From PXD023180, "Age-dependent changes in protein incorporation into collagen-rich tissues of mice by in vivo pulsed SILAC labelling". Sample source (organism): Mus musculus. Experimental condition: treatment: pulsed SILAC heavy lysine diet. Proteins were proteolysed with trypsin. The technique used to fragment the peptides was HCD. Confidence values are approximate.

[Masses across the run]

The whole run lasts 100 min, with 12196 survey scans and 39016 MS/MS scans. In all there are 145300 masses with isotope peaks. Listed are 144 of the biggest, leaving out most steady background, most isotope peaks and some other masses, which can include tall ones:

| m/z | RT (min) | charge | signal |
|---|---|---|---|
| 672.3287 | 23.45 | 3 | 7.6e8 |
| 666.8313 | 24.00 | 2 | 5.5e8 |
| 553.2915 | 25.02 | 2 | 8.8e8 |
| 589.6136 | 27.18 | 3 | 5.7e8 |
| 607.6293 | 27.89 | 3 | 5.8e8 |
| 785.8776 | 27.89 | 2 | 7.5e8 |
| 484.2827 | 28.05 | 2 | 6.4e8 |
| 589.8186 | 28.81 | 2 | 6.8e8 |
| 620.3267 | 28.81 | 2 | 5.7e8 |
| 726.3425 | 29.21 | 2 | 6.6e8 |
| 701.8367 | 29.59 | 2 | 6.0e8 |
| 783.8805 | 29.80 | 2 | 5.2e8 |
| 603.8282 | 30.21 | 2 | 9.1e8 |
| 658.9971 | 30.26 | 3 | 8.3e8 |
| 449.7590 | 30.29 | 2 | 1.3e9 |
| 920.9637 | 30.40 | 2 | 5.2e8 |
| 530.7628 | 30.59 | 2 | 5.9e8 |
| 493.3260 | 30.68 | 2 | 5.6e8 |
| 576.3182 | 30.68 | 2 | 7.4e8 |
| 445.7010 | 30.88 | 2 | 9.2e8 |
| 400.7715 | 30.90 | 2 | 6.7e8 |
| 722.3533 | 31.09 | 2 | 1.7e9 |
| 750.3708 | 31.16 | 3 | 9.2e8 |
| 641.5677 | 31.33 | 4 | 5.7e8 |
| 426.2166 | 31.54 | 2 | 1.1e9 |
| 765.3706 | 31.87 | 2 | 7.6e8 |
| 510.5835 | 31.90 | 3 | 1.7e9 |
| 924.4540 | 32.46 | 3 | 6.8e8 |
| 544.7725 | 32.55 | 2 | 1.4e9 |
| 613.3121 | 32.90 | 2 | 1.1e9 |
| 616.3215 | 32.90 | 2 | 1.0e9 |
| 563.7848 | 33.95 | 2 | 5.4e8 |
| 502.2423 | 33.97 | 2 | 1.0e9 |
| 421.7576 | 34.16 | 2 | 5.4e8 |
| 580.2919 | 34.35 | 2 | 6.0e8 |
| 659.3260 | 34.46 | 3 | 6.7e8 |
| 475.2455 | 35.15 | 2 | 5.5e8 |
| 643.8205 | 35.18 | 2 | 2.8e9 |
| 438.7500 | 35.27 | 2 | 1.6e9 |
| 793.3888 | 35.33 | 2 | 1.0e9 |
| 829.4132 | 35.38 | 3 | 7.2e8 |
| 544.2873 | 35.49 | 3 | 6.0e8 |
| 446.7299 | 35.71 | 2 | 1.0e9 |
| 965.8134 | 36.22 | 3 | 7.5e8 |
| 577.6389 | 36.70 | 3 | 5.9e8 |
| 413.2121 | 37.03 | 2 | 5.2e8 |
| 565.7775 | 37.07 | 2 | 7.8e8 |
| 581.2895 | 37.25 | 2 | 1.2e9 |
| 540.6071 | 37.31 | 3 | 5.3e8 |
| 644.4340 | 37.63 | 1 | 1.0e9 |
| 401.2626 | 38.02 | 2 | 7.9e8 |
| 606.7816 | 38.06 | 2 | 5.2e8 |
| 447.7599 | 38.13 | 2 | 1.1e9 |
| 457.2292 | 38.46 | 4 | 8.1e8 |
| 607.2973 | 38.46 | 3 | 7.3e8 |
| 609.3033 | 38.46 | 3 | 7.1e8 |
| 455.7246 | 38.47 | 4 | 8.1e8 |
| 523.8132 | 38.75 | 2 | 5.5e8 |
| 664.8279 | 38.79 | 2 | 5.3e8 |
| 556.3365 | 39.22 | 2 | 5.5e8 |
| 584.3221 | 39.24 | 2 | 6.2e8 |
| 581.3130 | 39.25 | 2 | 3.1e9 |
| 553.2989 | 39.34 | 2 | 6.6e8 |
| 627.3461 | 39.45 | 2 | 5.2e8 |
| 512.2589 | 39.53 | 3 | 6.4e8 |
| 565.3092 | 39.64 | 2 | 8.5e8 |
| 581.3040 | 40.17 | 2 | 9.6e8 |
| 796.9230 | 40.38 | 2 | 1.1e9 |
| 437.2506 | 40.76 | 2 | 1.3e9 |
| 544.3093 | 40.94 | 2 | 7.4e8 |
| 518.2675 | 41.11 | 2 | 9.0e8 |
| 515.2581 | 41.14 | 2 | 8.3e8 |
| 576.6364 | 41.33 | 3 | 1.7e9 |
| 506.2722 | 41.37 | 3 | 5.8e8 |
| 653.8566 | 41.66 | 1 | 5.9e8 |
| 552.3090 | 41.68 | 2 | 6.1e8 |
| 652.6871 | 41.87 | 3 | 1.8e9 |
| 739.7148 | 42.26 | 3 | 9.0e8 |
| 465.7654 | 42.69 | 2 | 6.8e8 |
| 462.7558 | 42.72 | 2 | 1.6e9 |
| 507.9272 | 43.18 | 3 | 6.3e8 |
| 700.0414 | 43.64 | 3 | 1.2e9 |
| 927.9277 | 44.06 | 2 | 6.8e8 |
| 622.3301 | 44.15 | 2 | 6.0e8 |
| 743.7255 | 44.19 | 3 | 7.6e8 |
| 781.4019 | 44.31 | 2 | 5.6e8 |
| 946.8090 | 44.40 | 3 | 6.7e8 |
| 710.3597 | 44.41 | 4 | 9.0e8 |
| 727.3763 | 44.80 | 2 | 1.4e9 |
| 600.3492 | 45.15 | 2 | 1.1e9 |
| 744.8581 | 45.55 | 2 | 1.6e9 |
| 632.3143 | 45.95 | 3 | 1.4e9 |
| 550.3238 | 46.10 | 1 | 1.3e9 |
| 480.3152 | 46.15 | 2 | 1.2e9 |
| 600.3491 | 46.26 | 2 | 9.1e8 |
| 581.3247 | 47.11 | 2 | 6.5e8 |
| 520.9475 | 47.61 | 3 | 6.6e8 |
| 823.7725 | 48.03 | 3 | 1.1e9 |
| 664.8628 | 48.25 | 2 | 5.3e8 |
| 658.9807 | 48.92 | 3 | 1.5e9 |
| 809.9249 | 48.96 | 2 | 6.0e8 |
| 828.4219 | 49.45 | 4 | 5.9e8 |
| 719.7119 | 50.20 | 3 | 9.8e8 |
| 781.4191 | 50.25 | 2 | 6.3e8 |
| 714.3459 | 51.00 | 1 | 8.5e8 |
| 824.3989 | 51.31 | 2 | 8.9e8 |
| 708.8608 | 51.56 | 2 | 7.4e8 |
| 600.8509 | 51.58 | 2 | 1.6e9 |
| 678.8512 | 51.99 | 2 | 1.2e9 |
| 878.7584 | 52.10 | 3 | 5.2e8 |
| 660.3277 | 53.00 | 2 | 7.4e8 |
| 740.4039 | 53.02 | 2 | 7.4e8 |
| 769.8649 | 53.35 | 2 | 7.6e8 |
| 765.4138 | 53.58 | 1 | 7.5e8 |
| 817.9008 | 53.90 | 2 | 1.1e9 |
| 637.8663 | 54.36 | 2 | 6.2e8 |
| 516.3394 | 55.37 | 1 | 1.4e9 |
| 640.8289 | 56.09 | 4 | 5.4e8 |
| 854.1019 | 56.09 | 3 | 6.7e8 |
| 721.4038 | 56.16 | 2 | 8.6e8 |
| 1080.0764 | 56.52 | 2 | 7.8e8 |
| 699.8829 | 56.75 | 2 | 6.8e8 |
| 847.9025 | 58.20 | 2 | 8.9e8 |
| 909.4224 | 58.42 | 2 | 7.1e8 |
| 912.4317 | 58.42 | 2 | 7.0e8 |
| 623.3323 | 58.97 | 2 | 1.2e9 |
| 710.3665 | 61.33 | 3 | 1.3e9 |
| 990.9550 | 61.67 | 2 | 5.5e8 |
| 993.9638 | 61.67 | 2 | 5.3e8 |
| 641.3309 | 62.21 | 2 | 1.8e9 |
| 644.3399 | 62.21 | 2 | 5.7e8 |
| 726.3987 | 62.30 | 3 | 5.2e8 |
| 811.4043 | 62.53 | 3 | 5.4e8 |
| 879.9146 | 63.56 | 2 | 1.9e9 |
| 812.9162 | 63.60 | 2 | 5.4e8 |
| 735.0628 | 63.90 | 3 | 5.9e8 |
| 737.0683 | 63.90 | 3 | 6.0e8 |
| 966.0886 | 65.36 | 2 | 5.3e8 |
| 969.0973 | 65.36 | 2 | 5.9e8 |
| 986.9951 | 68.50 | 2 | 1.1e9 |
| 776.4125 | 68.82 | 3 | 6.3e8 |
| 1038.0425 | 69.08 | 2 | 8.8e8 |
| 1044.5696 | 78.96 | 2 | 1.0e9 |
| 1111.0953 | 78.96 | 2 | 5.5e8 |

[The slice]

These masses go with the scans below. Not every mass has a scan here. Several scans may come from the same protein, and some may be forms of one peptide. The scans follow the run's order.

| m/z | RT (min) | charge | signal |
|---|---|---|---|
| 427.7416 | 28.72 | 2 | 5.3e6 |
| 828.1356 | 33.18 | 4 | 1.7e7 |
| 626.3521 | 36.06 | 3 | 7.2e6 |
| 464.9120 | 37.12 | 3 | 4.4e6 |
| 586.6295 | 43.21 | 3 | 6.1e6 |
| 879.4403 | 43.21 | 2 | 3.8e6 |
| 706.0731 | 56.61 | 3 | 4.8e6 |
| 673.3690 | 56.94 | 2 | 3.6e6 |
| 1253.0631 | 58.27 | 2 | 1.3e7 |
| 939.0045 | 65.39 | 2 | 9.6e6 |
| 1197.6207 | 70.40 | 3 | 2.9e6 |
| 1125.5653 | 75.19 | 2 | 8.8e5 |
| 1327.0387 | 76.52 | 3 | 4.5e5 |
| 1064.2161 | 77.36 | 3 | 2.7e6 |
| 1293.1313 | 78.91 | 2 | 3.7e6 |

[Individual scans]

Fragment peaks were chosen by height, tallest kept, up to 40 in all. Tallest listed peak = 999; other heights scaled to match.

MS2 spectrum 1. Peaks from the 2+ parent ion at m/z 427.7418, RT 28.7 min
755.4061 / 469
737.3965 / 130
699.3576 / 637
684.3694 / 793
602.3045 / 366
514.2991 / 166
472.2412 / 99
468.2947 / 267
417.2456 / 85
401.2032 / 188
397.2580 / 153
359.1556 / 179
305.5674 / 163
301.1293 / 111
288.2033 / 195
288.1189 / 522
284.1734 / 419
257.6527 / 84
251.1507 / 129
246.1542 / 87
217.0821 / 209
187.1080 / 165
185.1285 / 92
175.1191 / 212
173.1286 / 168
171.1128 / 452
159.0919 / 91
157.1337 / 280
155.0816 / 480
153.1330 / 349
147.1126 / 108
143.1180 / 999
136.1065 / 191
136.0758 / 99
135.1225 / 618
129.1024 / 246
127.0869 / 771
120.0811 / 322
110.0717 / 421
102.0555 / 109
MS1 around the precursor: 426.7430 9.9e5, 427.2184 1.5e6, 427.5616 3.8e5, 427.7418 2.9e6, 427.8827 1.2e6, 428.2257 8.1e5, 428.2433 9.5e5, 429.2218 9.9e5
Peptide candidates:
1. VASEALMK(+6) | 99%
Peak annotations:
102.06  E immonium
135.12  y1-H2O
136.11  y1-NH3
143.12  a2
153.13  y1
171.11  b2
284.17  y2
288.12  int(ASE)
359.16  int(ASEA)
397.26  y3
401.20  int(SEAL)
468.29  y4
684.37  y6
737.40  y7-H2O
755.41  y7

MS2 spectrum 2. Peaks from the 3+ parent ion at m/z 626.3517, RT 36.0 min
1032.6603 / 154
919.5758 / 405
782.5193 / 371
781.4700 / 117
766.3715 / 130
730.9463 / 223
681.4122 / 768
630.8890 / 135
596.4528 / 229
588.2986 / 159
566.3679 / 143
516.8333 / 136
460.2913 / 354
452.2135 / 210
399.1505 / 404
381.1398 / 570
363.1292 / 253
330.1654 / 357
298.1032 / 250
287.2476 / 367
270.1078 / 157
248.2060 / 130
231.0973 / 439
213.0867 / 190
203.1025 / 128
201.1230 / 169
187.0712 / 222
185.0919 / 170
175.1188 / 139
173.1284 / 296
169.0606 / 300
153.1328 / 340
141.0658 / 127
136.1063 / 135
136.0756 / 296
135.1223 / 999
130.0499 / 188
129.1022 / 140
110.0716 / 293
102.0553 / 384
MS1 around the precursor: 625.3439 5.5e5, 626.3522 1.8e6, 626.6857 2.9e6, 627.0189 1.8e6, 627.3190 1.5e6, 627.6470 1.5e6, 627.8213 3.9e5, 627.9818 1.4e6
Peptide candidates:
1. EGETVTEVIHGEPVIK(+6)K(+6) | 99%
Peak annotations:
102.06  a1
110.07  H immonium
135.12  y1-H2O
136.11  y1-NH3
153.13  y1
169.06  b2-H2O
173.13  int(TV-CO)
187.07  b2
201.12  int(TV)
203.10  int(ET-CO)
213.09  int(ET-H2O)
231.10  int(ET)
248.21  int(IK(+6))
287.25  y2
298.10  b3-H2O
330.17  int(ETV)
399.15  b4-H2O
460.29  y8 2+
516.83  y9 2+
566.37  y10 2+
596.45  y5
630.89  y11 2+
681.41  y12 2+
730.95  y13 2+
781.47  y14 2+
782.52  y7
919.58  y8
1032.66  y9

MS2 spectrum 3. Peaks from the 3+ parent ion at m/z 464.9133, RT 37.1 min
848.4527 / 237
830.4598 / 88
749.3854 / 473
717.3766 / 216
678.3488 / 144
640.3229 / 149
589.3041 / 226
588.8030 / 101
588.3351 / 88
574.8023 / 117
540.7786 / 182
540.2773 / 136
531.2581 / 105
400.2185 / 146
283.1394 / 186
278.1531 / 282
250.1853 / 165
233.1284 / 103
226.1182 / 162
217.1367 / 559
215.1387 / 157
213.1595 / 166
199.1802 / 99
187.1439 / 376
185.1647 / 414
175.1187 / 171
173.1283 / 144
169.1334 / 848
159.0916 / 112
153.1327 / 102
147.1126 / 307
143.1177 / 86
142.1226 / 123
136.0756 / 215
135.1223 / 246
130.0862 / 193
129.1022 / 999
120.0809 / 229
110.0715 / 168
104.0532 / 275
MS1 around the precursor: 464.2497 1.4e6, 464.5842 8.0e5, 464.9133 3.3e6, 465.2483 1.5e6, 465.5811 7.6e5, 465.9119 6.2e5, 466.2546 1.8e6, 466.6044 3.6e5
Peptide candidates:
1. IMGDKVASEALMK | 99%
Peak annotations:
104.05  M immonium
129.10  y1-H2O
130.09  y1-NH3
147.11  y1
217.14  a2
278.15  y2
400.22  int(GDKV)
574.80  y11 2+
640.32  y12 2+
678.35  y6
749.39  y7
848.45  y8

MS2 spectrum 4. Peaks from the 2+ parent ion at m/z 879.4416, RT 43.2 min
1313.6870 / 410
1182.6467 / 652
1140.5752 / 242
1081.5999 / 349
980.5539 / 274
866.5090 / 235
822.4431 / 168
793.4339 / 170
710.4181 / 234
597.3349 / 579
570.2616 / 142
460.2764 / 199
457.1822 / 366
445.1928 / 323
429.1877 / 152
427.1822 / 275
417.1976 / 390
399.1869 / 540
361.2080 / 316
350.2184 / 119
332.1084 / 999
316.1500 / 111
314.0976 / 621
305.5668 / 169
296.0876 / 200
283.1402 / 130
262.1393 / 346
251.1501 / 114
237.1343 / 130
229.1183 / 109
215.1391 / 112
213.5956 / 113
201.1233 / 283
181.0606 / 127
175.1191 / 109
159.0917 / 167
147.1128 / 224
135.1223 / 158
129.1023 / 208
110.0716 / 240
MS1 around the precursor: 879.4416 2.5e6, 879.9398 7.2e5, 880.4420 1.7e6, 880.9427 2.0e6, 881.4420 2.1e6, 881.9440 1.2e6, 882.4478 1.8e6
Peptide candidates:
1. ESDIMTTNGVIHVVDK | 99%
Peak annotations:
110.07  H immonium
129.10  y1-H2O
147.11  y1
201.12  int(DI-CO)
229.12  int(DI)
237.13  int(HV)
251.15  int(IH)
262.14  y2
314.10  b3-H2O
316.15  int(SDI)
332.11  b3
350.22  int(VIH)
361.21  y3
417.20  a4
427.18  b4-H2O
445.19  b4
460.28  y4
597.33  y5
710.42  y6
866.51  y8
980.55  y9
1081.60  y10
1182.65  y11
1313.69  y12

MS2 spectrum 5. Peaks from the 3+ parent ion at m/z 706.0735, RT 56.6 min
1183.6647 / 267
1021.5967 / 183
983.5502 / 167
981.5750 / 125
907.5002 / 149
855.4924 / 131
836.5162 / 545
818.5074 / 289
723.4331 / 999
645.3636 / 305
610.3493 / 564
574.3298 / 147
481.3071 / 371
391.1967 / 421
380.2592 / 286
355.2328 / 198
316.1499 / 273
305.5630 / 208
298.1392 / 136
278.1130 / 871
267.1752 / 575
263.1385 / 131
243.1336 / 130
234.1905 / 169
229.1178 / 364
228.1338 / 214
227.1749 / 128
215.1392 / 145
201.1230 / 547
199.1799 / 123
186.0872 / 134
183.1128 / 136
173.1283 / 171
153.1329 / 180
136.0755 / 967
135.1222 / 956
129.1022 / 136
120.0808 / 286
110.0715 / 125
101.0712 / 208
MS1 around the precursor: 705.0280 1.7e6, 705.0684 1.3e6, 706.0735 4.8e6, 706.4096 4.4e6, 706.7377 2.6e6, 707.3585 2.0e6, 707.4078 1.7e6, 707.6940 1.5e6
Peptide candidates:
1. VK(+6)VGLSDLYNGQILETIGGK(+6) | 99%
Peak annotations:
101.07  Q immonium
135.12  y1-H2O
136.08  Y immonium
153.13  y1
173.13  int(LS-CO)
183.11  int(LS-H2O)
186.09  int(GQ)
199.18  int(IL-CO)
201.12  int(LS)
215.14  int(TI)
227.17  int(IL)
228.13  int(IGG)
229.12  int(DL)
234.19  b2
243.13  int(LE)
267.18  y3
278.11  int(YN)
298.14  int(LSD-H2O)
316.15  int(LSD)
355.23  int(QIL)
380.26  y4
391.20  int(LYN)
481.31  y5
610.35  y6
723.43  y7
818.51  b8
836.52  y8
981.58  b9
1021.60  y10

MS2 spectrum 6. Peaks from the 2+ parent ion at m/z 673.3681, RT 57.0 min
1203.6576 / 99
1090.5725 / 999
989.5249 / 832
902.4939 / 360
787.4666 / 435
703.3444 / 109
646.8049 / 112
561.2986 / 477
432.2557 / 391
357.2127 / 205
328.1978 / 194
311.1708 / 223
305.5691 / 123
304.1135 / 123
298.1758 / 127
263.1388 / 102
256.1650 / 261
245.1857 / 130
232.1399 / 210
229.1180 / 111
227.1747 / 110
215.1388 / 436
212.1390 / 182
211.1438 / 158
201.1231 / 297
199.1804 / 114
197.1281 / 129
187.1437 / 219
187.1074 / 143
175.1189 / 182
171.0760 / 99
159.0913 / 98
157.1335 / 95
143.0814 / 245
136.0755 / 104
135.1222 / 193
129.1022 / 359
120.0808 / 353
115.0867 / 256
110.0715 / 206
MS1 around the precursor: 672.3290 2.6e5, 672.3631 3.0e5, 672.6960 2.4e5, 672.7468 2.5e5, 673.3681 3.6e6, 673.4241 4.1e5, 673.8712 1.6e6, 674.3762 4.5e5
Peptide candidates:
1. AAITSDLLESLGR | 99%
Peak annotations:
115.09  a2
143.08  b2
175.12  y1
187.14  int(IT-CO)
197.13  int(IT-H2O)
199.18  int(LL-CO)
201.12  int(SL)
215.14  int(IT)
227.17  int(LL)
229.12  int(DL)
232.14  y2
256.17  b3
304.11  int(TSD)
328.20  y3-NH3
357.21  b4
432.26  y4
561.30  y5
787.47  y7
902.49  y8
989.52  y9
1090.57  y10
1203.66  y11

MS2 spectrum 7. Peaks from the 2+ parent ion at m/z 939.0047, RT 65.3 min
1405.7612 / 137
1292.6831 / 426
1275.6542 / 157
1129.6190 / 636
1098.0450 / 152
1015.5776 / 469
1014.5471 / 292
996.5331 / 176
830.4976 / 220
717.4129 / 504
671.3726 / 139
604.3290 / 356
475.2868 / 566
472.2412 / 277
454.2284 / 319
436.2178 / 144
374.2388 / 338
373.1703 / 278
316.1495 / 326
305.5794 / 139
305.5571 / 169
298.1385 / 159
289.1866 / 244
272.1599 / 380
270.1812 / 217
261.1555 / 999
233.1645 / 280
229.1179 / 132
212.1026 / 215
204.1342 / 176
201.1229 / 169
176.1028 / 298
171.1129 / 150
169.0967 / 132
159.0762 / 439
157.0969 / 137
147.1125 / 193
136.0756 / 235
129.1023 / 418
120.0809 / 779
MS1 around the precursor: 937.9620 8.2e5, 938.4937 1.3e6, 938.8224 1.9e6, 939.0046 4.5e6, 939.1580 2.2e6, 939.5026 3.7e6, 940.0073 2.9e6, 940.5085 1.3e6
Peptide candidates:
1. VGLSDLYNGQILETIGGK | 99%
Peak annotations:
129.10  a2
136.08  Y immonium
147.11  y1
157.10  b2
171.11  int(GL)
201.12  int(LS)
204.13  y2
229.12  int(DL)
261.16  y3
270.18  b3
272.16  int(TIG)
298.14  int(LSD-H2O)
316.15  int(LSD)
373.17  int(GLSD)
374.24  y4
454.23  b5-H2O
472.24  b5
475.29  y5
604.33  y6
717.41  y7
830.50  y8
1015.58  y10
1129.62  y11
1275.65  y12-NH3
1292.68  y12
1405.76  y13

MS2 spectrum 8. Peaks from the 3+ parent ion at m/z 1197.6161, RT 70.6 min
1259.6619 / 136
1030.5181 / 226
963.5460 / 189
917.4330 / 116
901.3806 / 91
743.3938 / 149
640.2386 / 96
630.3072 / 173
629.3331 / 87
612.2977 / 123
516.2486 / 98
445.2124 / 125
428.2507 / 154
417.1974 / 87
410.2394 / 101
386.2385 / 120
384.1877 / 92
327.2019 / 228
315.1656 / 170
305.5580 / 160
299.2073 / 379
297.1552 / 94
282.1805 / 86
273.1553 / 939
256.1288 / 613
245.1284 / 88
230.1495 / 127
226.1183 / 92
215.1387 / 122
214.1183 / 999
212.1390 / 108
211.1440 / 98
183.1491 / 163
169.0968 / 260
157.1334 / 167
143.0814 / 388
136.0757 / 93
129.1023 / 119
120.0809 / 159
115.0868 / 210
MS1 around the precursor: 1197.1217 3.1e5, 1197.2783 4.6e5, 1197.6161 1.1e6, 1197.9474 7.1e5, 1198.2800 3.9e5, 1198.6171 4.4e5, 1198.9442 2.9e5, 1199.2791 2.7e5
Peptide candidates:
1. AAAITSDLLESLGRDGHFTLFAPTN(deam)EAFEKLPR selected as M+2 | 50%
2. AAAITSDLLESLGRDGHFTLFAPTNEAFEKLPR selected as M+3 | 10%
3. none of these | 40%
Deamidation and a 13C precursor both add about 1 Da.
Peak annotations for the leading candidate:
115.09  a2
120.08  F immonium
143.08  b2
214.12  b3
299.21  a4
327.20  b4
410.24  b5-H2O
417.20  int(ITSD)
428.25  b5
612.30  b7-H2O
630.31  b7
743.39  b8

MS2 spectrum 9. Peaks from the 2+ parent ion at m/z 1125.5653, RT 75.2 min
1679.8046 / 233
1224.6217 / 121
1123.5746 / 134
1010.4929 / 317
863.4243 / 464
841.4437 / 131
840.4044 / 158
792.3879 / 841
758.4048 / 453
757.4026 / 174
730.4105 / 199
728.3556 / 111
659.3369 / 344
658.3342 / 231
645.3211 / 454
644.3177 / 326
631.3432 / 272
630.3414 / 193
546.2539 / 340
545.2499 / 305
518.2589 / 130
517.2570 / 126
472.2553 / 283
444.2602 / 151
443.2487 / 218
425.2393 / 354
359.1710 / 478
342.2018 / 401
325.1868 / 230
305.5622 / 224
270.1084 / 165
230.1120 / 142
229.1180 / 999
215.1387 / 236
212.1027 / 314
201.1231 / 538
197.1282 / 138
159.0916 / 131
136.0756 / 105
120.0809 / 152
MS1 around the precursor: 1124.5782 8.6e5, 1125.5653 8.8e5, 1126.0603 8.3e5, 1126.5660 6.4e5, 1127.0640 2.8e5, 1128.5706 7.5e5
Peptide candidates:
1. DLLTQPGDWTLFAPTNDAFK | 90%
Peak annotations:
120.08  F immonium
159.09  W immonium
197.13  int(LT-H2O)
201.12  a2
212.10  int(TQ-H2O)
215.14  int(LT)
229.12  b2
230.11  int(TQ)
270.11  int(PGD)
342.20  b3
425.24  b4-H2O
443.25  b4
792.39  y7
840.40  b8
863.42  y8
1010.49  y9
1123.57  y10
1224.62  y11
1679.80  y15

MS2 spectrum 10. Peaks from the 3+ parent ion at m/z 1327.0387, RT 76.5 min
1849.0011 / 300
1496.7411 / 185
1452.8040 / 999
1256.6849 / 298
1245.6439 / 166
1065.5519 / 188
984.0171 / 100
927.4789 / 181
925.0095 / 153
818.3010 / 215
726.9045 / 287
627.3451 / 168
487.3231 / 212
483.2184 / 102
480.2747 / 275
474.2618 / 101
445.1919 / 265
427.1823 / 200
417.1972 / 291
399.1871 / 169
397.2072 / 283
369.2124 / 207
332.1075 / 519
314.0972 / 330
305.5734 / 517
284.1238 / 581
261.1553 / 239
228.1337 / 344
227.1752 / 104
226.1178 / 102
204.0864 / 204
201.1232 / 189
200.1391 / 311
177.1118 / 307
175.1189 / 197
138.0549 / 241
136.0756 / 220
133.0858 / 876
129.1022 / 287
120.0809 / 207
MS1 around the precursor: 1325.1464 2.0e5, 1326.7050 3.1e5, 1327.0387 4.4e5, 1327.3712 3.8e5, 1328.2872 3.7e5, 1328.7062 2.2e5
Peptide candidates:
1. ESDIMTTN(deam)GVIHVVDKLLYPADIPVGNDQLLELLNK selected as M+1 | 80%
2. ESDIMTTNGVIHVVDKLLYPADIPVGNDQLLELLNK selected as M+2 | 10%
Deamidation and a 13C precursor both add about 1 Da.
Peak annotations for the leading candidate:
129.10  y1-H2O
136.08  Y immonium
200.14  int(LN-CO)
227.18  int(LL)
228.13  int(LN)
261.16  y2
284.12  int(PAD)
314.10  b3-H2O
332.11  b3
397.21  int(PADI)
417.20  a4
427.18  b4-H2O
445.19  b4
483.22  int(PVGND)
487.32  y4
726.90  y13 2+
925.01  y17 2+
984.02  b18 2+
1065.55  b19 2+
1256.68  y11
1452.80  y13
1849.00  y17

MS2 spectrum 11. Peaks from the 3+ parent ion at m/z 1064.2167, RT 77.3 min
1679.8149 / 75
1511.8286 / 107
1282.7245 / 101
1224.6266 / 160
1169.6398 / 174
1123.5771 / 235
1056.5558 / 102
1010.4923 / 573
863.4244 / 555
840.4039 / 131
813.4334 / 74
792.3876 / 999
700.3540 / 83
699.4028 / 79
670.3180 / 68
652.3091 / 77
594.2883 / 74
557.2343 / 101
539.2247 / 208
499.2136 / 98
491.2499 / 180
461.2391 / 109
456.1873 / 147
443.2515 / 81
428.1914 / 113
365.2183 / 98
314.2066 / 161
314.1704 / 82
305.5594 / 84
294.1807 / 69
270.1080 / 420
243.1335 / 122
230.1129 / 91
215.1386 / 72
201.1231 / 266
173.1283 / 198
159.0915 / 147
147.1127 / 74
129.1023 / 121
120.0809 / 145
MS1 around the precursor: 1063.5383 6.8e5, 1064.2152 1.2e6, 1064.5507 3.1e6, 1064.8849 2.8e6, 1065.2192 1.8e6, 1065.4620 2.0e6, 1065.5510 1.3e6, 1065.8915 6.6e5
Compared with scan 9, this peptide measures about 940.51 Da heavier. The peaks in common include that scan's y7, y8, y9, y10, y11 and y15. Moved by the same mass: scan 9's b2 to 1169.64 (b11 here), b3 to 1282.72 (b12 here).
Peptide candidates:
1. SLLEAADLKDLLTQPGDWTLFAPTNDAFK | 99%
Peak annotations:
120.08  F immonium
129.10  y1-H2O
147.11  y1
159.09  W immonium
173.13  a2
201.12  b2
215.14  int(LT)
230.11  int(TQ)
243.13  int(LE)
270.11  int(PGD)
294.18  y2
314.17  int(LEA)
314.21  b3
365.22  y3
443.25  b4
456.19  int(PGDW)
499.21  int(PTNDA)
557.23  int(PGDWT)
594.29  y5
670.32  int(PGDWTL)
700.35  b7
792.39  y7
813.43  b8
840.40  y15 2+
863.42  y8
1010.49  y9
1056.56  b10
1123.58  y10
1169.64  b11
1224.63  y11
1282.72  b12
1511.83  b14
1679.81  y15

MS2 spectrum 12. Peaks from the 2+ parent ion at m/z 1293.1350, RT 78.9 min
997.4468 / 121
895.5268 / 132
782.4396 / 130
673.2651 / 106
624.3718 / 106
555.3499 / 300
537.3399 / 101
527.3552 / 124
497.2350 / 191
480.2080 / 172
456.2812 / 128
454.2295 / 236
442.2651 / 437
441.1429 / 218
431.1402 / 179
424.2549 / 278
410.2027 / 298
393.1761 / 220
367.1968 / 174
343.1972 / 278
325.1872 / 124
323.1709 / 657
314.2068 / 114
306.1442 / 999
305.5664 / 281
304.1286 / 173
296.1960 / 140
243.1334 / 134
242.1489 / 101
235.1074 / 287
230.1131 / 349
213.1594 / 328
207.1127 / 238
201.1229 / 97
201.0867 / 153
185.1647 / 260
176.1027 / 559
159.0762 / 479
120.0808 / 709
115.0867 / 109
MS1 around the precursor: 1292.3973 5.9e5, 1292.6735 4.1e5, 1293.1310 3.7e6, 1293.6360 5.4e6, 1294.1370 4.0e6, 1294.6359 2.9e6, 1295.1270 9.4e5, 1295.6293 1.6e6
Peptide candidates:
1. VLTQIGTSIQDFLEAEDDLSSFR(cit) | 40%
2. none of these | 60%
Peak annotations:
120.08  F immonium
159.08  y1-NH3
176.10  y1
185.16  a2
201.09  int(EA)
201.12  int(SI)
207.11  int(SF-CO)
213.16  b2
230.11  int(TQ)
235.11  int(SF)
242.15  int(QI)
243.13  int(LE)
296.20  b3-H2O
306.14  y2-NH3
314.21  b3
323.17  y2
325.19  int(LTQ-H2O)
343.20  int(LTQ)
393.18  y3-NH3
410.20  y3
424.25  b4-H2O
431.14  int(AEDD)
442.27  b4
456.28  int(LTQI)
480.21  y4-NH3
497.24  y4
527.36  a5
537.34  b5-H2O
555.35  b5
782.44  b8-H2O
895.53  b9-H2O

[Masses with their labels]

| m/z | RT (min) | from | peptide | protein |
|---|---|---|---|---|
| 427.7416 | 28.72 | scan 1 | VASEALMK(+6) | Postn |
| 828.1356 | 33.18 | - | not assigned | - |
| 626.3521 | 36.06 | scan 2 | EGETVTEVIHGEPVIK(+6)K(+6) | Postn |
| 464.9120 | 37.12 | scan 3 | IMGDKVASEALMK | Postn |
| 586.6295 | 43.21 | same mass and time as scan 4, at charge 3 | ESDIMTTNGVIHVVDK | Postn |
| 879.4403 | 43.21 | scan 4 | ESDIMTTNGVIHVVDK | Postn |
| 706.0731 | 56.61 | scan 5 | VK(+6)VGLSDLYNGQILETIGGK(+6) | Postn |
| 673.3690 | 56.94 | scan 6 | AAITSDLLESLGR | Postn |
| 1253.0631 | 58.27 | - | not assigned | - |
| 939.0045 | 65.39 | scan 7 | VGLSDLYNGQILETIGGK | Postn |
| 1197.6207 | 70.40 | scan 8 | AAAITSDLLESLGRDGHFTLFAPTN(deam)EAFEKLPR selected as M+2 (uncertain) | Postn, if the peptide is right |
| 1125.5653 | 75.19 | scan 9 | DLLTQPGDWTLFAPTNDAFK | Postn |
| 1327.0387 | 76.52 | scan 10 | ESDIMTTN(deam)GVIHVVDKLLYPADIPVGNDQLLELLNK selected as M+1 (uncertain) | Postn |
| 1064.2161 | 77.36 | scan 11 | SLLEAADLKDLLTQPGDWTLFAPTNDAFK | Postn |
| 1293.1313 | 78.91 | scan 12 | VLTQIGTSIQDFLEAEDDLSSFR(cit) (only a guess) | Postn, if the peptide is right |

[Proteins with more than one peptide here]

- Scans 1, 2, 3, 4, 5, 6, 7, 9, 10 and 11: 10 peptides of Periostin (Postn, Q62009). These scans cover residues 255-267, 292-304, 438-457, 516-544, 613-648 and 718-734 of its 838 residues. Scans 8 and 12 may belong here too.